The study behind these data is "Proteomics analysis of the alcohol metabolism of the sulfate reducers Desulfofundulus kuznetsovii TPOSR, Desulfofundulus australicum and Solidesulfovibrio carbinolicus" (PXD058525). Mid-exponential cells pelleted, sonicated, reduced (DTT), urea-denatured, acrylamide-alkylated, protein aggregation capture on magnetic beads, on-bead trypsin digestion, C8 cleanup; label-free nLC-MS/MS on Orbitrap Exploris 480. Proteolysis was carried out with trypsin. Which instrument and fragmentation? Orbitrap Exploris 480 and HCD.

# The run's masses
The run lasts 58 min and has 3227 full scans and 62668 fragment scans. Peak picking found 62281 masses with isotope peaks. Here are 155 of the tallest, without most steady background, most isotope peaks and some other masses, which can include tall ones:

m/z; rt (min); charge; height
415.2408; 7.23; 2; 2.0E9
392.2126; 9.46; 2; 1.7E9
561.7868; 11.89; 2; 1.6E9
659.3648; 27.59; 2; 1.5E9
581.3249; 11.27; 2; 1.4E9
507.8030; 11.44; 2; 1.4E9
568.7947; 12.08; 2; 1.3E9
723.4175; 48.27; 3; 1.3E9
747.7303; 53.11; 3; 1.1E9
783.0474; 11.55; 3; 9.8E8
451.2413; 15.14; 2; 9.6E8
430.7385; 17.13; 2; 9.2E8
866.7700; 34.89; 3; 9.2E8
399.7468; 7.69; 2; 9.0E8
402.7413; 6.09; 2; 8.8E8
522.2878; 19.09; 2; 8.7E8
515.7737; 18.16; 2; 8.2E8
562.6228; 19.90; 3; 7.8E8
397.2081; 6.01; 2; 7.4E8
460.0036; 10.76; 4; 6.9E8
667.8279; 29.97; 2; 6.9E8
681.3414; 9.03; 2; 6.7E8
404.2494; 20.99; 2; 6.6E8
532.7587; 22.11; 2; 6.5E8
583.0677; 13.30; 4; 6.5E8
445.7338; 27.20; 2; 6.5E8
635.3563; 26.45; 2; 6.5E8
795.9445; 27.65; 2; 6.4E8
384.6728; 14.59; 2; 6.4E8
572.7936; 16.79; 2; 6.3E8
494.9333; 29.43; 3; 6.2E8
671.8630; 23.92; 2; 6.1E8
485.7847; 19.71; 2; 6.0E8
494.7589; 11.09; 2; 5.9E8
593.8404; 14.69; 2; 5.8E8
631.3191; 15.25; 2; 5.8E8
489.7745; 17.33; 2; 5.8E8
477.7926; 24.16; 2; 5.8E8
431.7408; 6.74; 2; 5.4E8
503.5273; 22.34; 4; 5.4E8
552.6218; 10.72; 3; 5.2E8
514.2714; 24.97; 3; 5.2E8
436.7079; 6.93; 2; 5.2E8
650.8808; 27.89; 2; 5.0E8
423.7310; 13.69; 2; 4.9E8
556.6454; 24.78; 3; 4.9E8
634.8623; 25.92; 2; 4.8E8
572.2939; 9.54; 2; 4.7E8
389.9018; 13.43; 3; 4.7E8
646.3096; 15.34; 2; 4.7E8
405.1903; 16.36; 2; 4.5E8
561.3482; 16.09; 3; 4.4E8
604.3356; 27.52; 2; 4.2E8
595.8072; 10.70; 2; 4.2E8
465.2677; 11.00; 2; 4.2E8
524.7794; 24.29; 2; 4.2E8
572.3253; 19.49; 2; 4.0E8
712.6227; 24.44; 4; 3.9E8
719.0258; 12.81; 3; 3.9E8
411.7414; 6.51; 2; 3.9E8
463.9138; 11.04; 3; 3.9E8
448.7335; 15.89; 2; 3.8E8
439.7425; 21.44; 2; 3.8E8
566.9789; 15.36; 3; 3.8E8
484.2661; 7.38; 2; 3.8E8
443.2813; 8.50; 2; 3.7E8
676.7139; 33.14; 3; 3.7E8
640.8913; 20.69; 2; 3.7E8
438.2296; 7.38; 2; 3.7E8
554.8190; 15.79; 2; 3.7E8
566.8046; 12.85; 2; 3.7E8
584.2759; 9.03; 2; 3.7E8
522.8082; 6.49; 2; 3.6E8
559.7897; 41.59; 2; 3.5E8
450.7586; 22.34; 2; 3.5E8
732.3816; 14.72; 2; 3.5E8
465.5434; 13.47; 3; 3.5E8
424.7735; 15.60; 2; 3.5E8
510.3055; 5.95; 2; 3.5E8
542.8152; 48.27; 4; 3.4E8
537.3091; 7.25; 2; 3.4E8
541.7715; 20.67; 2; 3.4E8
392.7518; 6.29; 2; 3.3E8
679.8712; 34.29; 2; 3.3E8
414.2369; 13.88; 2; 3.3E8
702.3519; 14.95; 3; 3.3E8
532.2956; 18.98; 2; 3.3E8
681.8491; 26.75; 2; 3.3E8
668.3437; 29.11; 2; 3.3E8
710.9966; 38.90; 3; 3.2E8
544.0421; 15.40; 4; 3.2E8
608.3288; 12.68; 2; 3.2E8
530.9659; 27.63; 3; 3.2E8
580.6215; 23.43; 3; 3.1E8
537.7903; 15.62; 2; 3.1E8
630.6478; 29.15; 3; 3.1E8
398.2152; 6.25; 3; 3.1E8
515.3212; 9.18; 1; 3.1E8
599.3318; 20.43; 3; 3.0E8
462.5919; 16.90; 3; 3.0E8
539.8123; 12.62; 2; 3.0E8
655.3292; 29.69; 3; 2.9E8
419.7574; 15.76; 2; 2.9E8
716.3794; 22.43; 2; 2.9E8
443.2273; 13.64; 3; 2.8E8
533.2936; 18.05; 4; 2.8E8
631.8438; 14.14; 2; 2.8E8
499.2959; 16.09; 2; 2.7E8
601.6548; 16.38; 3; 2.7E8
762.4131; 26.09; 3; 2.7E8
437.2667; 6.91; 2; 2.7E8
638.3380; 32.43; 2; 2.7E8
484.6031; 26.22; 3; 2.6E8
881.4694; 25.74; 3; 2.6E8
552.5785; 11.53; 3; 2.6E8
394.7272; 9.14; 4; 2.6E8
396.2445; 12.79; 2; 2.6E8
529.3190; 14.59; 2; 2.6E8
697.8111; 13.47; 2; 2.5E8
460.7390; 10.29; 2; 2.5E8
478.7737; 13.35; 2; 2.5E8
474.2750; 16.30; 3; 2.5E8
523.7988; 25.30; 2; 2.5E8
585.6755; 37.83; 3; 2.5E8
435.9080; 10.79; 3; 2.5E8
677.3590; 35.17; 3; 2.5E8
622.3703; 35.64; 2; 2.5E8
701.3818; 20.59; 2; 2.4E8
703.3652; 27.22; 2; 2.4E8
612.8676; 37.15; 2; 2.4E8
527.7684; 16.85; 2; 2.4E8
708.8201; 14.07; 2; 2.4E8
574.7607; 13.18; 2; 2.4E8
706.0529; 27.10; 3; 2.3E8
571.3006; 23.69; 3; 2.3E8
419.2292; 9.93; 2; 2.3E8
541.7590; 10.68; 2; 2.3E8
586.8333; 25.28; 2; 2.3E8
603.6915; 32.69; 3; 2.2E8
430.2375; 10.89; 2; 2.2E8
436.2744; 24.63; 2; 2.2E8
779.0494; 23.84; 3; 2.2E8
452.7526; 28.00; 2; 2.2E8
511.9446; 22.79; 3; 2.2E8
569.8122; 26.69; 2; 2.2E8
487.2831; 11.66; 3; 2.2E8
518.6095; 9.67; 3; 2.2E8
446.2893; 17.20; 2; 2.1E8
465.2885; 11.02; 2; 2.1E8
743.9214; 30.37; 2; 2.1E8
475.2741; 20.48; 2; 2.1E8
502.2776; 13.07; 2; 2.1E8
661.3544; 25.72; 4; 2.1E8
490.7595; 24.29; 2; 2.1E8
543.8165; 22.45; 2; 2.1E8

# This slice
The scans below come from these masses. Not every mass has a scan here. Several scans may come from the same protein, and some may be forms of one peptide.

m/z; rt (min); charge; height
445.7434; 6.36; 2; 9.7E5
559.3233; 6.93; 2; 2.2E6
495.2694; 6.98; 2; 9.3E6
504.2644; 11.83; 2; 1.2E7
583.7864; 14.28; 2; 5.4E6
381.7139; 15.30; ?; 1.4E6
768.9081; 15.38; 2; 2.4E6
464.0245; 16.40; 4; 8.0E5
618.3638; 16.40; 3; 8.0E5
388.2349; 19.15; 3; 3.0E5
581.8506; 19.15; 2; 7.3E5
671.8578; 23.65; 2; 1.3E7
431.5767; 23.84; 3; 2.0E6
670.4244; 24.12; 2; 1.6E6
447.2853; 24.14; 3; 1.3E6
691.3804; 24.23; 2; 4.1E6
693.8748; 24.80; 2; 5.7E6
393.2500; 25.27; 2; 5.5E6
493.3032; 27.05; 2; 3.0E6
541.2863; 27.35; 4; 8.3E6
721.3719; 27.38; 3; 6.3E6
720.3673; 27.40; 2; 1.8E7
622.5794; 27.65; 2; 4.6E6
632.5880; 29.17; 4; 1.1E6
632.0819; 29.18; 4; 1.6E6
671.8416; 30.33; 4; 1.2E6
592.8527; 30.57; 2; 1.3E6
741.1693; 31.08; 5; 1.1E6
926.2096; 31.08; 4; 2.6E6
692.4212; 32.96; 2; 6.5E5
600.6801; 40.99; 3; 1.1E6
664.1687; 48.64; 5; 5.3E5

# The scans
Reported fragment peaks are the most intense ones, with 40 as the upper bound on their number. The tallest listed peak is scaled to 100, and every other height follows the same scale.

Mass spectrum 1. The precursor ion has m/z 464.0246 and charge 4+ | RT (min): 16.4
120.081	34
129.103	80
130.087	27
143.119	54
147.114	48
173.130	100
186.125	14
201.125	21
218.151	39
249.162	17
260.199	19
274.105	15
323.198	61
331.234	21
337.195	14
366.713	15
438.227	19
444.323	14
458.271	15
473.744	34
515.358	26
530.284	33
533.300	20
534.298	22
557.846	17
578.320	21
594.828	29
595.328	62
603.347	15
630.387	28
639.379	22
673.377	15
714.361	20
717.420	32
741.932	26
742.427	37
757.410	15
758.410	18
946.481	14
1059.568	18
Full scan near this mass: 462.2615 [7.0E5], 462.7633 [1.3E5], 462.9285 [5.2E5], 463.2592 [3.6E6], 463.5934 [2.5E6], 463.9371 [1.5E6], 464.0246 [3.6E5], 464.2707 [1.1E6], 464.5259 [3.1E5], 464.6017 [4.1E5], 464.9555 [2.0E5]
Best hit: AVSLTLIHKDQQKPFK
Confidence in the match: uncertain, 60%
Other possibilities: something unlisted, uncertain, 40%
Protein: Peptidase S41 (C3Y92_08040, A0A4V0YQR1, Solidesulfovibrio carbinolicus), if the peptide is right
Peaks accounted for:
imm(F) 120.081
y1-H2O+ 129.103
y1-NH3+ 130.087
a2+ 143.119
y1+ 147.114
y9++ 578.320
b11-NH3++ 595.328
y12++ 741.932
y12++ M+1 742.427
y6-NH3+ 758.410

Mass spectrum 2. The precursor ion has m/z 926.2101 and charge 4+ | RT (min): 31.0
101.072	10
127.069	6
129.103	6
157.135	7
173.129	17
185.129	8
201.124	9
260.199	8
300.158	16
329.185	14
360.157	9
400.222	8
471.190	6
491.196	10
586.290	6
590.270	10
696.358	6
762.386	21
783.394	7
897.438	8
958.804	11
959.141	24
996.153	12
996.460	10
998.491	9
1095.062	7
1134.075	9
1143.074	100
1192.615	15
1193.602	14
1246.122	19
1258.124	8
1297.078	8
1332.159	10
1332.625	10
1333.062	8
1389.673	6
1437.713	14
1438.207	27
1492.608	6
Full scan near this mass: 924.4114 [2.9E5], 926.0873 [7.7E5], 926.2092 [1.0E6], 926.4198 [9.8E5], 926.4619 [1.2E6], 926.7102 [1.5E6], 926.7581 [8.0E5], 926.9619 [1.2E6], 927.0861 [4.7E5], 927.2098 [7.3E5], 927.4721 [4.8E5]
Best hit: SIQAEGIEPDFMVPLQDTESDRDKLSVNHQFR
Confidence in the match: probable, 90%
Protein: Peptidase S41 (C3Y92_08040, A0A4V0YQR1, Solidesulfovibrio carbinolicus)
Peaks accounted for:
imm(Q) 101.072
a2+ 173.129
b2+ 201.124
internal-EGI 300.158
b3+ 329.185
internal-PDF 360.157
b4+ 400.222
internal-PDFM 491.196
b6+ 586.290
internal-PDFMV 590.270
y19+++ 762.386
y6-NH3+ 783.394
y24+++ 958.804
y24+++ M+1 959.141
y19-H2O++ 1134.075
y19++ 1143.074
y20++ 1192.615
y21++ 1258.124
y24++ 1437.713
y24++ M+1 1438.207

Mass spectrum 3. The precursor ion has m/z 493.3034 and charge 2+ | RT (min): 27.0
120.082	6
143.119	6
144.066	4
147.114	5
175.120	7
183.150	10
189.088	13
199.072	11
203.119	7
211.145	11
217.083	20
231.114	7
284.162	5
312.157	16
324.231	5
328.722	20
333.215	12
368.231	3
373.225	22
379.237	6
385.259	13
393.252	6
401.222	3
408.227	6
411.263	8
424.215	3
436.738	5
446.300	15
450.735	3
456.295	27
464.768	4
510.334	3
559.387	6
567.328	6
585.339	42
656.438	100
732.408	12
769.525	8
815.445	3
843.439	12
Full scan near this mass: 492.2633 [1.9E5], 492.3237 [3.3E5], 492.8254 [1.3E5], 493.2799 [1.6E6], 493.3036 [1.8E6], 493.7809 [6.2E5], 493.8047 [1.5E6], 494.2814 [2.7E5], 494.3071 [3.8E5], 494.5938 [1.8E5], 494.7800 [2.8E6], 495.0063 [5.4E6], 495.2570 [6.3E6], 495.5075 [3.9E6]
Best hit: DTIPIISVK
Confidence in the match: secure, 99%
Protein: Peptidase S41 (C3Y92_08040, A0A4V0YQR1, Solidesulfovibrio carbinolicus)
Peaks accounted for:
y1+ 147.114
internal-IP-CO 183.150
a2+ 189.088
b2-H2O+ 199.072
internal-IP 211.145
b2+ 217.083
b3-H2O+ 312.157
internal-IPI 324.231
y6++ 328.722
y3+ 333.215
internal-PIIS 411.263
y4+ 446.300
internal-PIISV 510.334
y5+ 559.387
y6+ 656.438
y7+ 769.525

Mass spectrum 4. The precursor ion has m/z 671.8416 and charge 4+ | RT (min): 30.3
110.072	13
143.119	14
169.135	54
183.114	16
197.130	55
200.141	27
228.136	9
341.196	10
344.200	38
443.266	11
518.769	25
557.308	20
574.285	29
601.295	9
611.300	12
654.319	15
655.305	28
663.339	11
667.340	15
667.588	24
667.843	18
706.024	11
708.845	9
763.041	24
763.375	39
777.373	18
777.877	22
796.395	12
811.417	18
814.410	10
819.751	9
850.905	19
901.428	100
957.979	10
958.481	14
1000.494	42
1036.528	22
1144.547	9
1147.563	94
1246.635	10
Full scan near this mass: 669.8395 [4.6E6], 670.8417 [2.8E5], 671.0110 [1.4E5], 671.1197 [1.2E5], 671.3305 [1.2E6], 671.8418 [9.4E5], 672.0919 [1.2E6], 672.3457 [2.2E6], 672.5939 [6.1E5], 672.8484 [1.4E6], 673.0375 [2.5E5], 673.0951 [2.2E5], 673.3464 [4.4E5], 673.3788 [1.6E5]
Best hit: QVAVGDLSLTFHDGAHPQSIYAAMR
Confidence in the match: probable, 90%
Protein: Methyl-accepting chemotaxis protein (C3Y92_00935, A0A4P6HT95, Solidesulfovibrio carbinolicus)
Peaks accounted for:
imm(H) 110.072
a2+ 200.141
b2+ 228.136
y9++ 518.769
y16+++ 601.295
y5+ 611.300
b19+++ 654.319
parent-H2O++++ 667.340
parent-NH3++++ 667.588
parent-NH3++++ M+1 667.843
y13++ 708.845
y21+++ 763.041
y21+++ M+1 763.375
y14++ 777.373
y14++ M+1 777.877
y7+ 811.417
y23+++ 819.751
y15++ 850.905
y16++ 901.428
y17++ 957.979
y17++ M+1 958.481
y9+ 1036.528

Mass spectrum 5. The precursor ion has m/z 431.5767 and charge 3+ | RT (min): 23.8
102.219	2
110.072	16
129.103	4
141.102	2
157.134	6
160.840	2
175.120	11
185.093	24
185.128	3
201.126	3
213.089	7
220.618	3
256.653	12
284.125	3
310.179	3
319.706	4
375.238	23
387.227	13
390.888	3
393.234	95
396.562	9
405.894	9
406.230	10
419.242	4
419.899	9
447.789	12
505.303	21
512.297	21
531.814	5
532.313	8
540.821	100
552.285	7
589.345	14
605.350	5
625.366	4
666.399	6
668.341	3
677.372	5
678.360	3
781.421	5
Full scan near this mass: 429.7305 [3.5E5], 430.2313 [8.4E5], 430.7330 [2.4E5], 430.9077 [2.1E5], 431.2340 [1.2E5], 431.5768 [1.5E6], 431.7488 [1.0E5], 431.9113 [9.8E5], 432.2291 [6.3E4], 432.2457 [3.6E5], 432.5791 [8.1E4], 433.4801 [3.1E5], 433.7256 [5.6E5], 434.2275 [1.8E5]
Best hit: DPADRLLHSLR
Confidence in the match: secure, 99%
Protein: Methyl-accepting chemotaxis protein (C3Y92_00935, A0A4P6HT95, Solidesulfovibrio carbinolicus)
Peaks accounted for:
imm(H) 110.072
y1+ 175.120
a2+ 185.093
internal-SL 201.126
b2+ 213.089
y4++ 256.653
b3+ 284.125
y3+ 375.238
y10+++ 393.234
y7++ 447.789
y8++ 505.303
y4+ 512.297
y9-H2O++ 531.814
y9-NH3++ 532.313
y9++ 540.821
y10++ 589.345
internal-PADRLL 666.399
b6+ 668.341
b7+ 781.421

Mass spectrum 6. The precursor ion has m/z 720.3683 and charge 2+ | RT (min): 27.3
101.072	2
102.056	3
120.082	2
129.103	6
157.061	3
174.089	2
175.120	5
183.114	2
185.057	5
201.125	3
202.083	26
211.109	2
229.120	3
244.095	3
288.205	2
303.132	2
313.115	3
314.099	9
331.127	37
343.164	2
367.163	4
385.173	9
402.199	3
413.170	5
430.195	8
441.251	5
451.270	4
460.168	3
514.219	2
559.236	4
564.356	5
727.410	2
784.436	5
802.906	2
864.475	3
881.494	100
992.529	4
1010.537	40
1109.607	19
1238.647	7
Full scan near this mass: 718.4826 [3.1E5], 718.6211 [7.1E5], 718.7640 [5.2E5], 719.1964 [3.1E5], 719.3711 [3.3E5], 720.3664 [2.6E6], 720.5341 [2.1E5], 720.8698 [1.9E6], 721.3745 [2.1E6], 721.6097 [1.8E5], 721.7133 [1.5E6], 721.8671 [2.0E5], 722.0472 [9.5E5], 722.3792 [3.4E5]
Best hit: SNEVEPGYLYIR
Confidence in the match: secure, 99%
Protein: Peptidase S41 (C3Y92_08040, A0A4V0YQR1, Solidesulfovibrio carbinolicus)
Peaks accounted for:
imm(E) 102.056
a2+ 174.089
y1+ 175.120
b2-NH3+ 185.057
internal-EV-CO 201.125
b2+ 202.083
internal-EV-H2O 211.109
internal-EV 229.120
internal-NE 244.095
y2+ 288.205
a3+ 303.132
b3-H2O+ 313.115
b3-NH3+ 314.099
b3+ 331.127
internal-NEV 343.164
a4+ 402.199
b4-NH3+ 413.170
b4+ 430.195
y7++ 441.251
y3+ 451.270
b5+ 559.236
y4+ 564.356
y6+ 784.436
y7-NH3+ 864.475
y7+ 881.494
y8-H2O+ 992.529
y8+ 1010.537
y9+ 1109.607
y10+ 1238.647

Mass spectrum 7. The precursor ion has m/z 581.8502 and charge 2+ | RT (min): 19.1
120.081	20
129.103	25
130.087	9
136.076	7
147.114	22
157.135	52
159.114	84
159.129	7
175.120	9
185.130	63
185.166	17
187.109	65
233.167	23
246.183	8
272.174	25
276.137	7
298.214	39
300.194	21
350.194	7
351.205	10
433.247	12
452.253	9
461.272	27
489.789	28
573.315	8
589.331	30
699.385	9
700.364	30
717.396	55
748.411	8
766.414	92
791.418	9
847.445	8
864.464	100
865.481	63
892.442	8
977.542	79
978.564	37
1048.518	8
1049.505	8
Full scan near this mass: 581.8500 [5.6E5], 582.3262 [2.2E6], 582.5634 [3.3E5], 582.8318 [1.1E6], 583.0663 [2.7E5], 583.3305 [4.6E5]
Best hit: ALLVGEKTFGK
Confidence in the match: secure, 99%
Protein: Peptidase S41 (C3Y92_08040, A0A4V0YQR1, Solidesulfovibrio carbinolicus)
Peaks accounted for:
imm(F) 120.081
y1-H2O+ 129.103
y1-NH3+ 130.087
y1+ 147.114
a2+ 157.135
b2+ 185.130
y2-NH3+ 187.109
b3+ 298.214
y3+ 351.205
y8++ 433.247
y4+ 452.253
y9++ 489.789
y7-H2O+ 748.411
y7+ 766.414
y8+ 865.481
y9+ 978.564
Probable second peptide in the scan: SVLFQQSQVK [z=2] - y2+ 246.183, b3+ 300.194, y4+ 461.272, y5+ 589.331, y6+ 717.396, y7+ 864.464, y8+ 977.542

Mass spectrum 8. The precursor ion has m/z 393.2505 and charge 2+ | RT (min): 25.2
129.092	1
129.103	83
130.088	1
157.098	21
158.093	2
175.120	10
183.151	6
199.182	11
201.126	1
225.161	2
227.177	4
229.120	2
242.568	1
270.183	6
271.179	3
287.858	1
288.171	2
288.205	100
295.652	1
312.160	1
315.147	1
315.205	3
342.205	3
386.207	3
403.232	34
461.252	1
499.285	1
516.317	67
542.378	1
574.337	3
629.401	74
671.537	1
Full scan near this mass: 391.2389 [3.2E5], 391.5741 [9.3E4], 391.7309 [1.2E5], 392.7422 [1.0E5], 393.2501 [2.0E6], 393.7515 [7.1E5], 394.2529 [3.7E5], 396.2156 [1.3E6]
Best hit: GVILDLR
Confidence in the match: secure, 98%
Protein: Peptidase S41 (C3Y92_08040, A0A4V0YQR1, Solidesulfovibrio carbinolicus)
Peaks accounted for:
a2+ 129.103
b2+ 157.098
y1-NH3+ 158.093
y1+ 175.120
internal-IL-CO 199.182
internal-LD-CO 201.126
internal-IL 227.177
internal-LD 229.120
b3+ 270.183
y2-NH3+ 271.179
y2+ 288.205
y5++ 315.205
internal-ILD 342.205
y3-NH3+ 386.207
y3+ 403.232
y4-NH3+ 499.285
y4+ 516.317
y5+ 629.401

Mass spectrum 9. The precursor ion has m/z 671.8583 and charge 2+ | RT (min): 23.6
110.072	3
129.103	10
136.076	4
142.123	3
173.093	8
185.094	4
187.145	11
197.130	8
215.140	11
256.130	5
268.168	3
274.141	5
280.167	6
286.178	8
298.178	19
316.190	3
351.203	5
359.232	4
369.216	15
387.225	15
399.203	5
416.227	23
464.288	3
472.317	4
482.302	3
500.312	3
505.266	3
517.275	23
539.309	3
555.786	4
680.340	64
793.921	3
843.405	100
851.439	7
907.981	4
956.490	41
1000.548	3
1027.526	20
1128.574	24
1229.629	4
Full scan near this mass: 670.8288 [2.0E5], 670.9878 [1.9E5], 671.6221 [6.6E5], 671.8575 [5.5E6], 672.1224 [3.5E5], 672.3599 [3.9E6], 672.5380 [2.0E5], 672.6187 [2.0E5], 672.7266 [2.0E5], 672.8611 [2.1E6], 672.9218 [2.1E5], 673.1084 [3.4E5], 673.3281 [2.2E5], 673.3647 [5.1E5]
Best hit: LTTALYYTPSGR
Confidence in the match: secure, 99%
Protein: Peptidase S41 (C3Y92_08040, A0A4V0YQR1, Solidesulfovibrio carbinolicus)
Peaks accounted for:
imm(Y) 136.076
internal-TA 173.093
internal-PS 185.094
a2+ 187.145
b2-H2O+ 197.130
b2+ 215.140
internal-TTA-H2O 256.130
internal-TAL-H2O 268.168
internal-TTA 274.141
internal-TAL 286.178
b3-H2O+ 298.178
b3+ 316.190
a4+ 359.232
b4-H2O+ 369.216
b4+ 387.225
y4-NH3+ 399.203
y4+ 416.227
a5+ 472.317
b5-H2O+ 482.302
b5+ 500.312
y9-H2O++ 505.266
y5+ 517.275
y10-H2O++ 555.786
y6+ 680.340
y7+ 843.405
y8+ 956.490
y9+ 1027.526
y10+ 1128.574
y11+ 1229.629

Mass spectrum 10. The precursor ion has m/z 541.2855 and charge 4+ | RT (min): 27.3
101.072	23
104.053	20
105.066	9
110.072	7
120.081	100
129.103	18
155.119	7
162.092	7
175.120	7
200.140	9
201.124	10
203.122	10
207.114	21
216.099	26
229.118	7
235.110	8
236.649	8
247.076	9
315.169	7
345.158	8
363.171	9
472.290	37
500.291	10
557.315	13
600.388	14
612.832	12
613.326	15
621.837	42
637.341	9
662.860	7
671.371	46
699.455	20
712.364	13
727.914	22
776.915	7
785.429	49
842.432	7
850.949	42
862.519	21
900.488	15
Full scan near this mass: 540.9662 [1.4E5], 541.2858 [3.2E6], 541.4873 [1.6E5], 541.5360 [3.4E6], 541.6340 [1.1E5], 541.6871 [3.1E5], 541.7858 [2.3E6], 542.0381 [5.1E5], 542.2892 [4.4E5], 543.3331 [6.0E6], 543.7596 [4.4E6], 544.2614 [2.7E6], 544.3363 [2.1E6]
Best hit: FSQVMDLVENHYVKPVTR
Confidence in the match: secure, 99%
Protein: Peptidase S41 (C3Y92_08040, A0A4V0YQR1, Solidesulfovibrio carbinolicus)
Peaks accounted for:
imm(Q) 101.072
imm(M) 104.053
imm(H) 110.072
imm(F) 120.081
y1+ 175.120
internal-VT 201.124
a2+ 207.114
internal-SQ 216.099
internal-DL 229.118
b2+ 235.110
y4++ 236.649
internal-MD 247.076
internal-SQV 315.169
b3-H2O+ 345.158
b3+ 363.171
y4+ 472.290
y8++ 500.291
y9++ 557.315
y5+ 600.388
y10-H2O++ 612.832
y10-NH3++ 613.326
y10++ 621.837
y11-NH3++ 662.860
y11++ 671.371
y6+ 699.455
y12++ 727.914
y13-NH3++ 776.915
y13++ 785.429
y14-NH3++ 842.432
y14++ 850.949
y7+ 862.519
y15++ 900.488

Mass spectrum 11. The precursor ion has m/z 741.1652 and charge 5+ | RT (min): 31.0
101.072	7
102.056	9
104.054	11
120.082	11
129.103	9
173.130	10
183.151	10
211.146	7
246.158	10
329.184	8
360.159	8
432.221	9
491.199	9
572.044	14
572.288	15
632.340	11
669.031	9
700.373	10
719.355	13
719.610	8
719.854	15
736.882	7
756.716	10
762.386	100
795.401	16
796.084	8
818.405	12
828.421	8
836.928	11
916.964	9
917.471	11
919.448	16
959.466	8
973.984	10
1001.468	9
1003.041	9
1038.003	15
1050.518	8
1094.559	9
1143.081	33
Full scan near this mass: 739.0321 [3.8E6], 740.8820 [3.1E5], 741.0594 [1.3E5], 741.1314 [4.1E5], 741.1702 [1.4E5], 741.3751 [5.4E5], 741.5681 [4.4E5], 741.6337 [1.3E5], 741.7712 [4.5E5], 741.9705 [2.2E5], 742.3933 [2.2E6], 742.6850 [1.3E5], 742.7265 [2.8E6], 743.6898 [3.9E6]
The same neutral mass as scan 2, at another charge and at about the same time. Shared peaks include that scan's b3+, y19++ and y19+++.
Best hit: SIQAEGIEPDFMVPLQDTESDRDKLSVNHQFR
Confidence in the match: probable, 90%
Protein: Peptidase S41 (C3Y92_08040, A0A4V0YQR1, Solidesulfovibrio carbinolicus)
Peaks accounted for:
imm(Q) 101.072
imm(E) 102.056
imm(M) 104.054
imm(F) 120.082
a2+ 173.130
internal-PL-CO 183.151
internal-PL 211.146
b3+ 329.184
internal-PDF 360.159
internal-PDFM 491.199
y11++ 700.373
y19+++ 762.386
y20+++ 795.401
b8+ 828.421
y16++ 973.984
y17++ 1038.003
y18++ 1094.559
y19++ 1143.081

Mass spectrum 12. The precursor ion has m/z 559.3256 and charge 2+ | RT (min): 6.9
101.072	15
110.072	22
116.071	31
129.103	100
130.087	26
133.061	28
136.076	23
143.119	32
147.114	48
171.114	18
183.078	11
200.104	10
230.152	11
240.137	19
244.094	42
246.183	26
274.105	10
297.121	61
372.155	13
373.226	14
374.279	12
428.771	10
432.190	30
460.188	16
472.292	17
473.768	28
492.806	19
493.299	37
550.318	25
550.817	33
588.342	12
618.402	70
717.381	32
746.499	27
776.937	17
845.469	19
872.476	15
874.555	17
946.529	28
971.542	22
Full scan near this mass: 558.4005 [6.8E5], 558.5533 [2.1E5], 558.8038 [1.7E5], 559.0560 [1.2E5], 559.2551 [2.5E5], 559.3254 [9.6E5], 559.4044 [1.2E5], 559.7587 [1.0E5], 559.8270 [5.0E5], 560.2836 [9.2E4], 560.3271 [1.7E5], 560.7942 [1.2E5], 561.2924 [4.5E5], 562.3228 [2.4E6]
Best hit: DQQKPFKVK
Confidence in the match: secure, 99%
Protein: Peptidase S41 (C3Y92_08040, A0A4V0YQR1, Solidesulfovibrio carbinolicus)
Peaks accounted for:
imm(Q) 101.072
y1-H2O+ 129.103
y1-NH3+ 130.087
y1+ 147.114
b2+ 244.094
y2+ 246.183
b3+ 372.155
internal-KPF 373.226
y3+ 374.279
internal-PFKV 472.292
y8-NH3++ 493.299
parent-H2O++ 550.318
parent-NH3++ 550.817
y5+ 618.402
y6+ 746.499
b7+ 872.476
y7+ 874.555
b8+ 971.542

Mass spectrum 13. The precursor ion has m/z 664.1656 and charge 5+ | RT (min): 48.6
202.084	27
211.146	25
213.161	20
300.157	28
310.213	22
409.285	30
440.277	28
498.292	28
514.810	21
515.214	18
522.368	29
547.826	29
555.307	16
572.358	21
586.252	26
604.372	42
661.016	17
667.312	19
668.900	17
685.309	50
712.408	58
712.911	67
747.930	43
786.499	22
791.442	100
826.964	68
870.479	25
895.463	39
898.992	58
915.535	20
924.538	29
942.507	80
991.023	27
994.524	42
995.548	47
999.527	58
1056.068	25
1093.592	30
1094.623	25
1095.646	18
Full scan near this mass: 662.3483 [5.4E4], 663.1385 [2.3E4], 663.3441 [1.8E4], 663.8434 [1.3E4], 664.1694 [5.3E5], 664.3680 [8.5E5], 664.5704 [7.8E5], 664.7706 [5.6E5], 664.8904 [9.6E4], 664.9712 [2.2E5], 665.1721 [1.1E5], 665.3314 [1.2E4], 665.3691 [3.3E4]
Best hit: GDGADVAVPLVVLINSGSASASEIVAGALKDHKR
Confidence in the match: secure, 99%
Protein: Peptidase S41 (C3Y92_08040, A0A4V0YQR1, Solidesulfovibrio carbinolicus)
Peaks accounted for:
a3+ 202.084
internal-PL 211.146
internal-LV 213.161
internal-VPL 310.213
internal-VPLV 409.285
y3+ 440.277
y9++ 498.292
b6+ 515.214
internal-PLVVL 522.368
y10++ 547.826
y4+ 555.307
b7+ 586.252
y11++ 604.372
b8-H2O+ 667.312
y12++ 668.900
b8+ 685.309
y13++ 712.408
y13++ M+1 712.911
y14++ 747.930
y15++ 791.442
y16++ 826.964
y17++ 870.479
b10+ 895.463
y18++ 898.992
y8+ 924.538
y19++ 942.507
y20-NH3++ 991.023
b11+ 994.524
y20++ 999.527
y21++ 1056.068
b12+ 1093.592

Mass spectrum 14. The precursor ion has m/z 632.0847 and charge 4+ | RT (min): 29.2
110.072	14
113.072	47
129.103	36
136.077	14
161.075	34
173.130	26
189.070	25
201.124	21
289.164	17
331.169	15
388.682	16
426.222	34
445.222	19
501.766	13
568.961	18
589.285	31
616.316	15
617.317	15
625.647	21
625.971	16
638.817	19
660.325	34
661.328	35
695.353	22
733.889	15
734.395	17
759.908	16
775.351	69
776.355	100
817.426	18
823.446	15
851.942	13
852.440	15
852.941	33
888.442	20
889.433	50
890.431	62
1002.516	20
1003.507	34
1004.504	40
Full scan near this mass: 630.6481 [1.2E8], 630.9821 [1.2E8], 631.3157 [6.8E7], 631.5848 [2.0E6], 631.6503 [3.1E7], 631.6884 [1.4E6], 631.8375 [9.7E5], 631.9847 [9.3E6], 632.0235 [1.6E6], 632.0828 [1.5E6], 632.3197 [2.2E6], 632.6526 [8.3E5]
Best hit: no peptide assigned
Seems to contain ions of: GMADKLSGELLDAYHNR [z=3] - b2+ 189.070, y2+ 289.164, y3+ 426.222, y4+ 589.285, b6+ 616.316, y5+ 660.325, y6+ 775.351

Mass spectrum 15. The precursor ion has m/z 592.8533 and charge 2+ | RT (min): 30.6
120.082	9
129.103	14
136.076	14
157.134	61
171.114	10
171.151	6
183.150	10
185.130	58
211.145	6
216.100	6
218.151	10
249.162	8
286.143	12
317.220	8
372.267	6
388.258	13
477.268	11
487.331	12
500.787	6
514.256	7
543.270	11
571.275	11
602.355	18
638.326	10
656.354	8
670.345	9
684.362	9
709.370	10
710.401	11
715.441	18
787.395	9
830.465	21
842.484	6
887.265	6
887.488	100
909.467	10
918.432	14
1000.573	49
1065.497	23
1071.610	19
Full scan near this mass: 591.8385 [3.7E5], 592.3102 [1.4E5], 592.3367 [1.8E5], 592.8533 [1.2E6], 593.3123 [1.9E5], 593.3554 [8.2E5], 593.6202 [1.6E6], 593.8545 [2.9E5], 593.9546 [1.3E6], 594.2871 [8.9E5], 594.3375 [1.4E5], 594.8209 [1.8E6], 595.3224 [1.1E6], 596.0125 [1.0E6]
Best hit: LALGDLDVAVAK
Confidence in the match: secure, 99%
Protein: Methyl-accepting chemotaxis protein (C3Y92_00935, A0A4P6HT95, Solidesulfovibrio carbinolicus)
Peaks accounted for:
y1-H2O+ 129.103
a2+ 157.134
internal-LG 171.114
b2+ 185.130
y2+ 218.151
internal-LGD 286.143
y3+ 317.220
y4+ 388.258
y5+ 487.331
y10++ 500.787
y6+ 602.355
y7+ 715.441
y8+ 830.465
y9+ 887.488
y10+ 1000.573
y11+ 1071.610
Probable second peptide in the scan: NTSSNPIFMMIHSGSR [z=3] - b2+ 216.100, y5+ 543.270, y6+ 656.354, y7+ 787.395, y8+ 918.432, y9+ 1065.497

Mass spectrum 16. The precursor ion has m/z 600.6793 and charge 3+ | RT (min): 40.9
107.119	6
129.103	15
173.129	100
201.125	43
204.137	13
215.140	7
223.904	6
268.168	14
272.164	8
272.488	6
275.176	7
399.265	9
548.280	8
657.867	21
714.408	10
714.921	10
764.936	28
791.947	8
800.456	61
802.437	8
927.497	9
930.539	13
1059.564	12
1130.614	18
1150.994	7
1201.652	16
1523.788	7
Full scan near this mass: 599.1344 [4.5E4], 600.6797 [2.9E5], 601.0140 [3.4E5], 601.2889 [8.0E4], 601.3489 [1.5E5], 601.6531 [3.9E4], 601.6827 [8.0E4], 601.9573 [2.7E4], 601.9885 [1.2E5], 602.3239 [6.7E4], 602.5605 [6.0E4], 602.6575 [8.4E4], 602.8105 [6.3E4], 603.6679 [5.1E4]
Best hit: SLATLIAAEKDIADLAGK
Confidence in the match: secure, 99%
Protein: Methyl-accepting chemotaxis protein (C3Y92_00935, A0A4P6HT95, Solidesulfovibrio carbinolicus)
Peaks accounted for:
y1-H2O+ 129.103
a2+ 173.129
b2+ 201.125
y2+ 204.137
internal-TL 215.140
b3+ 272.164
y3+ 275.176
internal-LATL 399.265
y13++ 657.867
y14++ 714.408
y15++ 764.936
y16-NH3++ 791.947
y16++ 800.456
y8+ 802.437
y9+ 930.539
y10+ 1059.564
y11+ 1130.614
y12+ 1201.652

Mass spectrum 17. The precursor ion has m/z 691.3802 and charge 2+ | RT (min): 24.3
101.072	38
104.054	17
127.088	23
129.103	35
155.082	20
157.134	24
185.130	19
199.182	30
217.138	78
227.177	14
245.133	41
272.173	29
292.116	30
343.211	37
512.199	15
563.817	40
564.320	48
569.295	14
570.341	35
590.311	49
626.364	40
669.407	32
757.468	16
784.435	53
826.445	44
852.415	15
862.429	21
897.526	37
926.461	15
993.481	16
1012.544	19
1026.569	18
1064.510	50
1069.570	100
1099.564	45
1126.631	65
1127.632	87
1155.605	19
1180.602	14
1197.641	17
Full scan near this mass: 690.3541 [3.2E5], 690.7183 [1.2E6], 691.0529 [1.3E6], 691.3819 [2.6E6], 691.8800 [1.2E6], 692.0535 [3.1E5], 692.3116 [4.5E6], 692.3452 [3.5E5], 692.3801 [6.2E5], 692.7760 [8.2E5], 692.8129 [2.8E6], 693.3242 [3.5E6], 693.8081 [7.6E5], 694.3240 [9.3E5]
Best hit: LAQGDLDVNIAPR
Confidence in the match: secure, 99%
Protein: Methyl-accepting chemotaxis protein (C3Y92_00935, A0A4P6HT95, Solidesulfovibrio carbinolicus)
Peaks accounted for:
imm(Q) 101.072
a2+ 157.134
b2+ 185.130
y2+ 272.173
y3+ 343.211
y5+ 570.341
y11-H2O++ 590.311
y6+ 669.407
y7+ 784.435
y8+ 897.526
b9+ 926.461
y9+ 1012.544
y10+ 1069.570
y11-NH3+ 1180.602
y11+ 1197.641

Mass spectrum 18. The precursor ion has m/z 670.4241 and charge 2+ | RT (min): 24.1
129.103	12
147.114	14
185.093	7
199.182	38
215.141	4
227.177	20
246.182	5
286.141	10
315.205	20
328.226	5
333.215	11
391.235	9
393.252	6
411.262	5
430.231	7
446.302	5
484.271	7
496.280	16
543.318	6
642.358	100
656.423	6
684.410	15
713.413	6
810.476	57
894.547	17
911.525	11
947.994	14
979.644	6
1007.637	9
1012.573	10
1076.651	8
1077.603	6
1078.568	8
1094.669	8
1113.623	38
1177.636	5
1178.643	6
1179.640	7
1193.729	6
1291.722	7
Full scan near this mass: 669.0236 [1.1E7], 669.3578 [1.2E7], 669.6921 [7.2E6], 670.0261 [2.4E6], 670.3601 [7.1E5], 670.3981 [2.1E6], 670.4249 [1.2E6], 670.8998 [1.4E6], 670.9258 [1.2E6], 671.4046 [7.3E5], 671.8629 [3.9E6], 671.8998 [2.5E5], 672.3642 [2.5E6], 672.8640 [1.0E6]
Against scan 3, this peptide measures about 354.24 Da heavier. Recurring here: scan 3's y1+, y3+ and y4+.
Best hit: VVRDTIPIISVK
Confidence in the match: secure, 99%
Protein: Peptidase S41 (C3Y92_08040, A0A4V0YQR1, Solidesulfovibrio carbinolicus)
Peaks accounted for:
y1-H2O+ 129.103
y1+ 147.114
y2+ 246.182
y3-H2O+ 315.205
y3+ 333.215
b7++ 391.235
internal-PIIS 411.262
y4+ 446.302
b6+ 684.410
b8+ 894.547
b9+ 1007.637
b10-H2O+ 1076.651
b10+ 1094.669
b11+ 1193.729
Probable second peptide in the scan: IITTTPGIIDPAK [z=2] - b2+ 227.177, b3+ 328.226, y4+ 430.231, y5+ 543.318, y8+ 810.476, y9+ 911.525, y10+ 1012.573, y11+ 1113.623

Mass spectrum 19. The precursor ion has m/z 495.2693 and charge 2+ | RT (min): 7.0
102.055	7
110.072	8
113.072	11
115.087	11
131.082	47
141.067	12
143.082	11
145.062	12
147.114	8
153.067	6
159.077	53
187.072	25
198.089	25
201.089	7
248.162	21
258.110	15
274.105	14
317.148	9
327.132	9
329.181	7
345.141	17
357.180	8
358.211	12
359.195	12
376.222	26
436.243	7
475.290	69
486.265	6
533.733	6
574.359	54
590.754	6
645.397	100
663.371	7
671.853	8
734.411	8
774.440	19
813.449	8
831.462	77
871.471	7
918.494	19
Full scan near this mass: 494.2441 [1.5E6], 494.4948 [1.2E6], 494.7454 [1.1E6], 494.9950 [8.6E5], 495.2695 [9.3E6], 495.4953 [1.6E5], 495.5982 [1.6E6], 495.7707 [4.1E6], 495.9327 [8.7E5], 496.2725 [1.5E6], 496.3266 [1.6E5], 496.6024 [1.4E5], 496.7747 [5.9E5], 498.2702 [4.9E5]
Best hit: ASGEAVVQTK
Confidence in the match: secure, 99%
Protein: Methyl-accepting chemotaxis protein (C3Y92_00935, A0A4P6HT95, Solidesulfovibrio carbinolicus)
Peaks accounted for:
imm(E) 102.055
a2+ 131.082
b2-H2O+ 141.067
internal-SG 145.062
y1+ 147.114
b2+ 159.077
internal-GE 187.072
b3-H2O+ 198.089
internal-EA 201.089
y2+ 248.162
internal-GEA 258.110
internal-SGE 274.105
a4+ 317.148
b4-H2O+ 327.132
internal-VQT 329.181
b4+ 345.141
internal-GEAV 357.180
y3-H2O+ 358.211
y3-NH3+ 359.195
y3+ 376.222
y4+ 475.290
parent-H2O++ 486.265
y5+ 574.359
y6+ 645.397
y7+ 774.440
y8-H2O+ 813.449
y8+ 831.462
y9+ 918.494

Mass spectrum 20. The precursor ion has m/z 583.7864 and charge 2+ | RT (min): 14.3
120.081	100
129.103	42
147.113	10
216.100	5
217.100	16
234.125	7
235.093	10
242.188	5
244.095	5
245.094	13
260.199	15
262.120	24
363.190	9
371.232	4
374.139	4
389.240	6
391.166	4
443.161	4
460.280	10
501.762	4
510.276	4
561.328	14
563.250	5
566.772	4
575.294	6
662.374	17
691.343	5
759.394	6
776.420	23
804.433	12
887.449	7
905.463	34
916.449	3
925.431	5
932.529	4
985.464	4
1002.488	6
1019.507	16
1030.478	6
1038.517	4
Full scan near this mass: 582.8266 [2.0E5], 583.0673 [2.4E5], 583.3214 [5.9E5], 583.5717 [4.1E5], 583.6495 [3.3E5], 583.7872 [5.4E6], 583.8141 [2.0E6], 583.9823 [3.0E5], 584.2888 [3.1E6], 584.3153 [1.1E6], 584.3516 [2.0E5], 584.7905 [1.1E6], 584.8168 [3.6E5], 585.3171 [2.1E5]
Best hit: FNENTTAELK
Confidence in the match: probable, 90%
Protein: Peptidase S41 (C3Y92_08040, A0A4V0YQR1, Solidesulfovibrio carbinolicus)
Peaks accounted for:
imm(F) 120.081
y1-H2O+ 129.103
y1+ 147.113
internal-NT 216.100
a2+ 234.125
internal-NE 244.095
b2-NH3+ 245.094
y2+ 260.199
b2+ 262.120
y3-H2O+ 371.232
b3-NH3+ 374.139
y3+ 389.240
b3+ 391.166
y4+ 460.280
y5+ 561.328
y6+ 662.374
y7-NH3+ 759.394
y7+ 776.420
y8-H2O+ 887.449
y8+ 905.463
y9-NH3+ 1002.488
y9+ 1019.507
Probable second peptide in the scan: KLGDNYLKSE [z=2] - y2+ 235.093, b2+ 242.188, y3+ 363.190, b6+ 691.343, b7+ 804.433, y8+ 925.431, b8+ 932.529, y9+ 1038.517

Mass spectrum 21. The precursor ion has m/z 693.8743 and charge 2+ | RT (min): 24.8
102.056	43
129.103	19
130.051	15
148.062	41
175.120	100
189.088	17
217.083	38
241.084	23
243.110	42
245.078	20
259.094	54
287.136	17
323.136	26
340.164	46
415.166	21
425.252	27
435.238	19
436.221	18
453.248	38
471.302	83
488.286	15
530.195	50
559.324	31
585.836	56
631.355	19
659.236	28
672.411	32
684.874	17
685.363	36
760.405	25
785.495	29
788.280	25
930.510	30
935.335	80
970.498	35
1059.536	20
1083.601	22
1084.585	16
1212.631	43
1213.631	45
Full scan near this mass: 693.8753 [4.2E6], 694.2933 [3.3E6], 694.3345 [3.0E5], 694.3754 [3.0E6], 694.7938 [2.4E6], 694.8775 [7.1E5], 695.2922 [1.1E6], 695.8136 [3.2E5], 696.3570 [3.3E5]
Best hit: SENDRLLAAIER
Confidence in the match: secure, 99%
Protein: Methyl-accepting chemotaxis protein (C3Y92_00935, A0A4P6HT95, Solidesulfovibrio carbinolicus)
Peaks accounted for:
imm(E) 102.056
y1+ 175.120
a2+ 189.088
b2+ 217.083
y2-NH3+ 287.136
y8++ 471.302
y4+ 488.286
y5+ 559.324
y10++ 585.836
y6+ 672.411
parent-H2O++ 684.874
parent-NH3++ 685.363
y7+ 785.495
b9+ 970.498
b11+ 1212.631
b11+ M+1 1213.631

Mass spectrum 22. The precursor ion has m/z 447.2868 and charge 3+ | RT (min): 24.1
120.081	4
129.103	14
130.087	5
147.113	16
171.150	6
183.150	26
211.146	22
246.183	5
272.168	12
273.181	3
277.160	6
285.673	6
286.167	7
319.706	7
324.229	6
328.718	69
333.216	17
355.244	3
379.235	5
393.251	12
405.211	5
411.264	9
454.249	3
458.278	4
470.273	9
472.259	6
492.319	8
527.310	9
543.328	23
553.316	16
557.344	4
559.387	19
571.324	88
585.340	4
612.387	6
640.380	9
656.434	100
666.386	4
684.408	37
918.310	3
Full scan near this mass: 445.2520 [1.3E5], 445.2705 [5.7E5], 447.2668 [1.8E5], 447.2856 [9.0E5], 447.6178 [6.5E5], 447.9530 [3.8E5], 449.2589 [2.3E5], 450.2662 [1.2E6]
The same neutral mass as scan 18, at another charge and at about the same time. Shared peaks include that scan's b6+, y1+, y2+ and y3+.
Best hit: VVRDTIPIISVK
Confidence in the match: secure, 99%
Protein: Peptidase S41 (C3Y92_08040, A0A4V0YQR1, Solidesulfovibrio carbinolicus)
Peaks accounted for:
y1-H2O+ 129.103
y1-NH3+ 130.087
y1+ 147.113
a2+ 171.150
internal-IP-CO 183.150
internal-IP 211.146
y2+ 246.183
b5-H2O++ 277.160
b5++ 286.167
internal-IPI 324.229
y6++ 328.718
y3+ 333.216
b3+ 355.244
internal-PIIS 411.264
b4+ 470.273
a5+ 543.328
b5-H2O+ 553.316
y5+ 559.387
b5+ 571.324
y11-NH3++ 612.387
y6+ 656.434
b6-H2O+ 666.386
b6+ 684.408

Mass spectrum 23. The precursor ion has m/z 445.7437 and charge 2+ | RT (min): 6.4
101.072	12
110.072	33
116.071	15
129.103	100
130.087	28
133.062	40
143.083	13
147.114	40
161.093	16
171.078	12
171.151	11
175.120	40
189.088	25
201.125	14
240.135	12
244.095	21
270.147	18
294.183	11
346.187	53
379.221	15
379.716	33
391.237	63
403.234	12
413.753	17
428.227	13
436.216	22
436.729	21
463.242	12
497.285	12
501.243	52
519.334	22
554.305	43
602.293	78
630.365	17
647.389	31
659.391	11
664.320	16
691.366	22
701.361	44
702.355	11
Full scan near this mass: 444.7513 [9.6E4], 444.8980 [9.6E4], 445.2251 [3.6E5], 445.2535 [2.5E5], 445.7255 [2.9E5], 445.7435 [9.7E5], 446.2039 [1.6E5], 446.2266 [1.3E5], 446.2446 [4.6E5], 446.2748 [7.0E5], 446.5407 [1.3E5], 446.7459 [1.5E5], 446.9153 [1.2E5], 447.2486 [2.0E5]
Against scan 12, the neutral mass is about 227.16 Da lighter. Recurring here: that scan's b2+ and y1+. Moved by the same mass: scan 12's y5+ to 391.237 (y3+ here), y6+ to 519.334 (y4+ here), y7+ to 647.389 (y5+ here).
Best hit: DQQKPFK
Confidence in the match: probable, 95%
Protein: Peptidase S41 (C3Y92_08040, A0A4V0YQR1, Solidesulfovibrio carbinolicus)
Peaks accounted for:
imm(Q) 101.072
y1-H2O+ 129.103
y1-NH3+ 130.087
y1+ 147.114
b2+ 244.095
y2+ 294.183
y6-NH3++ 379.716
y3+ 391.237
y4+ 519.334
y5-NH3+ 630.365
y5+ 647.389

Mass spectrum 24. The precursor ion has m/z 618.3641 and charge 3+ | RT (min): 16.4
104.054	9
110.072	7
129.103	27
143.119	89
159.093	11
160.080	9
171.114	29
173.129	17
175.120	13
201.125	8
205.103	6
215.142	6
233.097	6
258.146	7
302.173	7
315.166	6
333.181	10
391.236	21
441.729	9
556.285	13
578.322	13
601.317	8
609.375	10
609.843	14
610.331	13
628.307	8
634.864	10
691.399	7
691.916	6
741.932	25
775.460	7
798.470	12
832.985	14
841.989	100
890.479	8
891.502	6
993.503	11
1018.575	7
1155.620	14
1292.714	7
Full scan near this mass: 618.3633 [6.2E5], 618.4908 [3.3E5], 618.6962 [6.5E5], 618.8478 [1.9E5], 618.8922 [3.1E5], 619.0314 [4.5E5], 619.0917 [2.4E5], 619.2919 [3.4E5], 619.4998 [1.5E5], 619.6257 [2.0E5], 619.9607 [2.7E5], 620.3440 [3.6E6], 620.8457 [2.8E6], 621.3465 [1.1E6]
Best hit: AVSLTLIHKDQQKPFK
Confidence in the match: secure, 99%
Protein: Peptidase S41 (C3Y92_08040, A0A4V0YQR1, Solidesulfovibrio carbinolicus)
Peaks accounted for:
imm(H) 110.072
y1-H2O+ 129.103
a2+ 143.119
b2+ 171.114
internal-SL-CO 173.129
internal-SL 201.125
internal-LT 215.142
b3+ 258.146
internal-SLT 302.173
y3+ 391.236
y9++ 578.322
y10++ 634.864
y11++ 691.399
y12++ 741.932
y6+ 775.460
y13++ 798.470
y14-H2O++ 832.985
y14++ 841.989
y7+ 890.479
y8+ 1018.575
y9+ 1155.620

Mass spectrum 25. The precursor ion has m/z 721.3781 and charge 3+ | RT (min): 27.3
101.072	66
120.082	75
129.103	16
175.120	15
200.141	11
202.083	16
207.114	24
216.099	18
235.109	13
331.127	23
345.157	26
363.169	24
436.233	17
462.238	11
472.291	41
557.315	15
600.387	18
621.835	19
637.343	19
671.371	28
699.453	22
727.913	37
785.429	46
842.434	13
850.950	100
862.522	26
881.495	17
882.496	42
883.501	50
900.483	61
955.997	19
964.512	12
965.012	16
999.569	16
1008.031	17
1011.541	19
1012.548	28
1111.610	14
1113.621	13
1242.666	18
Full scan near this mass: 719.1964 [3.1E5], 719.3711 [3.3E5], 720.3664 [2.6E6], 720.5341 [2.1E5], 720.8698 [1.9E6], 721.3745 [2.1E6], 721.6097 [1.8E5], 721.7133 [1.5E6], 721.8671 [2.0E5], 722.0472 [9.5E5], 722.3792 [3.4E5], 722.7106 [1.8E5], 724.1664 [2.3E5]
Same neutral mass as scan 10, in a different charge state and at about the same time. The peaks in common include that scan's y7+, y9++, y10++, y11++, y12++, y13++, y14++ and y15++.
Best hit: FSQVMDLVENHYVKPVTR
Confidence in the match: secure, 99%
Protein: Peptidase S41 (C3Y92_08040, A0A4V0YQR1, Solidesulfovibrio carbinolicus)
Peaks accounted for:
imm(Q) 101.072
imm(F) 120.082
y1+ 175.120
a2+ 207.114
internal-SQ 216.099
b2+ 235.109
b3-H2O+ 345.157
b3+ 363.169
b4+ 462.238
y4+ 472.291
y9++ 557.315
y5+ 600.387
y10++ 621.835
y11++ 671.371
y6+ 699.453
y12++ 727.913
y13++ 785.429
y14-NH3++ 842.434
y14++ 850.950
y7+ 862.522
y15++ 900.483
y16-NH3++ 955.997
y16++ 964.512
y16++ M+1 965.012
y17++ 1008.031
y9+ 1113.621
y10+ 1242.666

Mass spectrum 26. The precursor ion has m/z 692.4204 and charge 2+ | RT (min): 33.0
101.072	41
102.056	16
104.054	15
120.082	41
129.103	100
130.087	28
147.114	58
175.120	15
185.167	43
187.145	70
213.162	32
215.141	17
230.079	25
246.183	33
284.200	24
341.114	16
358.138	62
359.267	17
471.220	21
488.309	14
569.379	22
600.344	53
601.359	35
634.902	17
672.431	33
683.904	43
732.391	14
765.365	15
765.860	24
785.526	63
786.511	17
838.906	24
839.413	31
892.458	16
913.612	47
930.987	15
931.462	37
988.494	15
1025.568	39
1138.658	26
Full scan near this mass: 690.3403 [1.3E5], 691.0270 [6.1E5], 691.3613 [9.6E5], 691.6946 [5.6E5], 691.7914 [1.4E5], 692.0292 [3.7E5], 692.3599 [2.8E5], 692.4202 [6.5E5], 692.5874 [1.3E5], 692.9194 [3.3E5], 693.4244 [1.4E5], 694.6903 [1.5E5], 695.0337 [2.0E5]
Best hit: DNQLKLALELVK
Confidence in the match: secure, 99%
Protein: Peptidase S41 (C3Y92_08040, A0A4V0YQR1, Solidesulfovibrio carbinolicus)
Peaks accounted for:
imm(Q) 101.072
imm(E) 102.056
y1-H2O+ 129.103
y1-NH3+ 130.087
y1+ 147.114
internal-LV-CO 185.167
internal-LV 213.162
b2+ 230.079
y2+ 246.183
b3-NH3+ 341.114
b3+ 358.138
y3+ 359.267
b4+ 471.220
y4+ 488.309
y11++ 634.902
y6+ 672.431
parent-NH3++ 683.904
y7+ 785.526
y8+ 913.612
b9+ 1025.568
b10+ 1138.658

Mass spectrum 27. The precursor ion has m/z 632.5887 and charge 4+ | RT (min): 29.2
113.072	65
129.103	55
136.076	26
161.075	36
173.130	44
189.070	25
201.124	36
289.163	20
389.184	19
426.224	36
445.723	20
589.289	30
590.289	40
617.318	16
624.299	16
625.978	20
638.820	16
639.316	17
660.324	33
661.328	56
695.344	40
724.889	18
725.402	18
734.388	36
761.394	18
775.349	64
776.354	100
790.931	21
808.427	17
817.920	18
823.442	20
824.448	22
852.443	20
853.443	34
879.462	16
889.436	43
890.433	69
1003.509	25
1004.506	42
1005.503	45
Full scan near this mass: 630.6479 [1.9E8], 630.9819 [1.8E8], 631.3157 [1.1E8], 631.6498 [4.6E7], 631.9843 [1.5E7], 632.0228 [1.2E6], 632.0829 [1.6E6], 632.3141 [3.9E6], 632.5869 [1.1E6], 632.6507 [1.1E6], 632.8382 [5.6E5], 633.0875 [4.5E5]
Best hit: LTRFNENTTAELKQALADYQAK via the M+2 peak
Confidence in the match: probable, 90%
Protein: Peptidase S41 (C3Y92_08040, A0A4V0YQR1, Solidesulfovibrio carbinolicus)
Peaks accounted for:
y1-H2O+ 129.103
imm(Y) 136.076
y2-NH3+ 201.124
y5+ 624.299
b11++ 639.316
y6+ 695.344
y13++ 724.889
b6+ 761.394
y7+ 808.427
y8+ 879.462
y18++ 1004.506

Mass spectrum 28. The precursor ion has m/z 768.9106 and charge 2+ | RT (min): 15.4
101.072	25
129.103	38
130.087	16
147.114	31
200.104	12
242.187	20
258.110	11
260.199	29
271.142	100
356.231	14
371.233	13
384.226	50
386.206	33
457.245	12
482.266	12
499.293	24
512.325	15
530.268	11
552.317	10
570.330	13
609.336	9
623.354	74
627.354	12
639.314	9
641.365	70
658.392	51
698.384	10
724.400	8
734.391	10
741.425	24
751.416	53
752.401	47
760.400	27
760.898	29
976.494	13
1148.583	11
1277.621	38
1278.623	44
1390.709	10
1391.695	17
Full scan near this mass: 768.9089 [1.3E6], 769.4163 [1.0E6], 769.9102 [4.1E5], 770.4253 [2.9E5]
Best hit: LTRFNENTTAELK
Confidence in the match: probable, 90%
Protein: Peptidase S41 (C3Y92_08040, A0A4V0YQR1, Solidesulfovibrio carbinolicus)
Peaks accounted for:
y1-H2O+ 129.103
y1-NH3+ 130.087
y1+ 147.114
y2-H2O+ 242.187
y2+ 260.199
y3-H2O+ 371.233
b9-H2O++ 530.268
b11++ 639.314
parent-NH3++ 760.400
parent-NH3++ M+1 760.898
b8+ 976.494
b10+ 1148.583
b11+ 1277.621
b11+ M+1 1278.623
b12+ 1390.709

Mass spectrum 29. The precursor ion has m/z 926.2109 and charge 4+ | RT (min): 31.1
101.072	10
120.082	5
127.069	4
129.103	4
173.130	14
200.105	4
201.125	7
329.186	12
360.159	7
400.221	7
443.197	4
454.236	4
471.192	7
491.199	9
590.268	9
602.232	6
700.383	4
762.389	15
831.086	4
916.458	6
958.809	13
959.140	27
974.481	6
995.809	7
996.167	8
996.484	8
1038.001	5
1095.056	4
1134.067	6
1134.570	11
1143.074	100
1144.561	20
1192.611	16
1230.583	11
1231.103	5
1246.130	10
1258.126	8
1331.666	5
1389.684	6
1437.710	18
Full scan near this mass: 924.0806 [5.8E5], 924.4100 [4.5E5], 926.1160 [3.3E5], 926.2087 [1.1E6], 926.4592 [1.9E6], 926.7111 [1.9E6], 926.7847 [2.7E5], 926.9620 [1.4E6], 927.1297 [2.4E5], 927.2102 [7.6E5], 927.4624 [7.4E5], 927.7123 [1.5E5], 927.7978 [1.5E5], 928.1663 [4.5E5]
The same precursor as scan 2 and at about the same time. Recurring here: scan 2's b3+, b4+, y19++, y19+++, y20++, y21++, y24++ and y24+++.
Best hit: SIQAEGIEPDFMVPLQDTESDRDKLSVNHQFR
Confidence in the match: probable, 90%
Protein: Peptidase S41 (C3Y92_08040, A0A4V0YQR1, Solidesulfovibrio carbinolicus)
Peaks accounted for:
imm(Q) 101.072
imm(F) 120.082
a2+ 173.130
internal-QA 200.105
b2+ 201.125
b3+ 329.186
internal-PDF 360.159
b4+ 400.221
internal-PLQD 454.236
internal-PDFM 491.199
internal-PDFMV 590.268
y11++ 700.383
y19+++ 762.389
y15++ 916.458
y24+++ 958.809
y24+++ M+1 959.140
y17++ 1038.001
y19-H2O++ 1134.067
y19-NH3++ 1134.570
y19++ 1143.074
y20++ 1192.611
y21++ 1258.126
y22++ 1331.666
y24++ 1437.710

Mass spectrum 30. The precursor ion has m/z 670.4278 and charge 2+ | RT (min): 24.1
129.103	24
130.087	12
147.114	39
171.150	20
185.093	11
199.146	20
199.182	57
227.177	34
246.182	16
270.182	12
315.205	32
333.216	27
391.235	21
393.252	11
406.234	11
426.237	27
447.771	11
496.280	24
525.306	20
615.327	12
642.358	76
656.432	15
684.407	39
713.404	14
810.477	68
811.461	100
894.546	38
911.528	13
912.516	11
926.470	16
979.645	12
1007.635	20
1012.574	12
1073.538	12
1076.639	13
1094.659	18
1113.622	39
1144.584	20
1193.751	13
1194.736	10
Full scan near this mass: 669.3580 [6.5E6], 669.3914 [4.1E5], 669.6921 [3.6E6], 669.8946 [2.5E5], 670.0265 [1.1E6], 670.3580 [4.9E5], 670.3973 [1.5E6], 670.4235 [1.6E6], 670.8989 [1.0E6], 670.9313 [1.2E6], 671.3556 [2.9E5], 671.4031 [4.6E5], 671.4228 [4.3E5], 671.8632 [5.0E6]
Same neutral mass as scan 22, at another charge and at about the same time. Shared peaks include that scan's b6+, y1+, y2+, y3+ and y6+.
Best hit: VVRDTIPIISVK
Confidence in the match: probable, 90%
Protein: Peptidase S41 (C3Y92_08040, A0A4V0YQR1, Solidesulfovibrio carbinolicus)
Peaks accounted for:
y1-H2O+ 129.103
y1-NH3+ 130.087
y1+ 147.114
a2+ 171.150
b2+ 199.146
y2+ 246.182
y3-H2O+ 315.205
y3+ 333.216
b7++ 391.235
b8++ 447.771
y6+ 656.432
b6+ 684.407
b8+ 894.546
b9+ 1007.635
b10-H2O+ 1076.639
b10+ 1094.659
b11+ 1193.751
Probable second peptide in the scan: IITTTPGIIDPAK [z=2] - b2+ 227.177, y8+ 810.477, y9+ 911.528, y10+ 1012.574, y11+ 1113.622

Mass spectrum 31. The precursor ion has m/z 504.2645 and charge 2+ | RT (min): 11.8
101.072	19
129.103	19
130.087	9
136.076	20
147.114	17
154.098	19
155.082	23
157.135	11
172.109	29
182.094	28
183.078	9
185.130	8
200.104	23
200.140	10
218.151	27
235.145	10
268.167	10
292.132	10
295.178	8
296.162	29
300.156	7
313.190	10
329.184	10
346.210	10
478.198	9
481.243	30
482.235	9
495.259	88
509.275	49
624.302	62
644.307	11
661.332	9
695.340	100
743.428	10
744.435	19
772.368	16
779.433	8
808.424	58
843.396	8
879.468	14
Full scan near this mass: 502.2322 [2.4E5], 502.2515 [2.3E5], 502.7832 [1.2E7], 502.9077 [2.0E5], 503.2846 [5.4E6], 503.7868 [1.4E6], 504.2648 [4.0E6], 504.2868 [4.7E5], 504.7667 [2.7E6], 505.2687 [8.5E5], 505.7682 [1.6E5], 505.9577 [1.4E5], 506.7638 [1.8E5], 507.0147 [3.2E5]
Best hit: QALADYQAK
Confidence in the match: secure, 99%
Protein: Peptidase S41 (C3Y92_08040, A0A4V0YQR1, Solidesulfovibrio carbinolicus)
Peaks accounted for:
a1+ 101.072
y1-H2O+ 129.103
y1-NH3+ 130.087
imm(Y) 136.076
y1+ 147.114
internal-AL-CO 157.135
a2+ 172.109
b2-H2O+ 182.094
b2-NH3+ 183.078
internal-AL 185.130
b2+ 200.104
y2-H2O+ 200.140
y2+ 218.151
internal-YQ 292.132
b3-H2O+ 295.178
b3-NH3+ 296.162
internal-LAD 300.156
b3+ 313.190
y3-NH3+ 329.184
y3+ 346.210
internal-ADYQ 478.198
b5-H2O+ 481.243
parent-H2O++ 495.259
y4+ 509.275
y5+ 624.302
b6-H2O+ 644.307
y6+ 695.340
b7-H2O+ 772.368
y7+ 808.424
b8-H2O+ 843.396
y8+ 879.468

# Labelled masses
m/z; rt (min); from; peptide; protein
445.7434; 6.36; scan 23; DQQKPFK; Peptidase S41 (A0A4V0YQR1)
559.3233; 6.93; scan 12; DQQKPFKVK; Peptidase S41 (A0A4V0YQR1)
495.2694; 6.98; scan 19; ASGEAVVQTK; Methyl-accepting chemotaxis protein (A0A4P6HT95)
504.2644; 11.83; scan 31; QALADYQAK; Peptidase S41 (A0A4V0YQR1)
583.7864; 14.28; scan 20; FNENTTAELK; Peptidase S41 (A0A4V0YQR1)
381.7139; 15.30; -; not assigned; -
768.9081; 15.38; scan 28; LTRFNENTTAELK; Peptidase S41 (A0A4V0YQR1)
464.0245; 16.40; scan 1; AVSLTLIHKDQQKPFK (uncertain); Peptidase S41 (A0A4V0YQR1), if the peptide is right
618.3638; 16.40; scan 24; AVSLTLIHKDQQKPFK; Peptidase S41 (A0A4V0YQR1)
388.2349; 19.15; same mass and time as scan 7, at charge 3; ALLVGEKTFGK; Peptidase S41 (A0A4V0YQR1)
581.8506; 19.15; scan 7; ALLVGEKTFGK; Peptidase S41 (A0A4V0YQR1)
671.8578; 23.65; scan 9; LTTALYYTPSGR; Peptidase S41 (A0A4V0YQR1)
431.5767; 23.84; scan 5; DPADRLLHSLR; Methyl-accepting chemotaxis protein (A0A4P6HT95)
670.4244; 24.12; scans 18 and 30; VVRDTIPIISVK; Peptidase S41 (A0A4V0YQR1)
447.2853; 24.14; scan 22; VVRDTIPIISVK; Peptidase S41 (A0A4V0YQR1)
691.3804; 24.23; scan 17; LAQGDLDVNIAPR; Methyl-accepting chemotaxis protein (A0A4P6HT95)
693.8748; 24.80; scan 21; SENDRLLAAIER; Methyl-accepting chemotaxis protein (A0A4P6HT95)
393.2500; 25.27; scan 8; GVILDLR; Peptidase S41 (A0A4V0YQR1)
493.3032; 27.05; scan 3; DTIPIISVK; Peptidase S41 (A0A4V0YQR1)
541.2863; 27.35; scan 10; FSQVMDLVENHYVKPVTR; Peptidase S41 (A0A4V0YQR1)
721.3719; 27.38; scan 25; FSQVMDLVENHYVKPVTR; Peptidase S41 (A0A4V0YQR1)
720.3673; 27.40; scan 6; SNEVEPGYLYIR; Peptidase S41 (A0A4V0YQR1)
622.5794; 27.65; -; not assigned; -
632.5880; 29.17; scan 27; LTRFNENTTAELKQALADYQAK via the M+2 peak; Peptidase S41 (A0A4V0YQR1)
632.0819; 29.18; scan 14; not assigned; -
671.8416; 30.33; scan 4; QVAVGDLSLTFHDGAHPQSIYAAMR; Methyl-accepting chemotaxis protein (A0A4P6HT95)
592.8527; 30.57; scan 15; LALGDLDVAVAK; Methyl-accepting chemotaxis protein (A0A4P6HT95)
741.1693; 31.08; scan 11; SIQAEGIEPDFMVPLQDTESDRDKLSVNHQFR; Peptidase S41 (A0A4V0YQR1)
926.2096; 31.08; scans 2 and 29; SIQAEGIEPDFMVPLQDTESDRDKLSVNHQFR; Peptidase S41 (A0A4V0YQR1)
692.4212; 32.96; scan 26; DNQLKLALELVK; Peptidase S41 (A0A4V0YQR1)
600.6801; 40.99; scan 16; SLATLIAAEKDIADLAGK; Methyl-accepting chemotaxis protein (A0A4P6HT95)
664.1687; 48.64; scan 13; GDGADVAVPLVVLINSGSASASEIVAGALKDHKR; Peptidase S41 (A0A4V0YQR1)

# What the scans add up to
- Scans 2, 3, 6, 7, 8, 9, 10, 11, 12, 13, 18, 20, 22, 23, 24, 25, 26, 27, 28, 29, 30 and 31: 17 peptides of Peptidase S41 (C3Y92_08040, A0A4V0YQR1, Solidesulfovibrio carbinolicus). These scans cover residues 37-54, 155-218, 225-231, 272-316, 333-376 and 408-419 of its 428 residues. Scan 1 may belong here too.
- Scans 4, 5, 15, 16, 17, 19 and 21: 7 peptides of Methyl-accepting chemotaxis protein (C3Y92_00935, A0A4P6HT95, Solidesulfovibrio carbinolicus). These scans cover residues 83-107, 123-135, 144-173, 175-186, 214-224 and 306-315 of its 528 residues.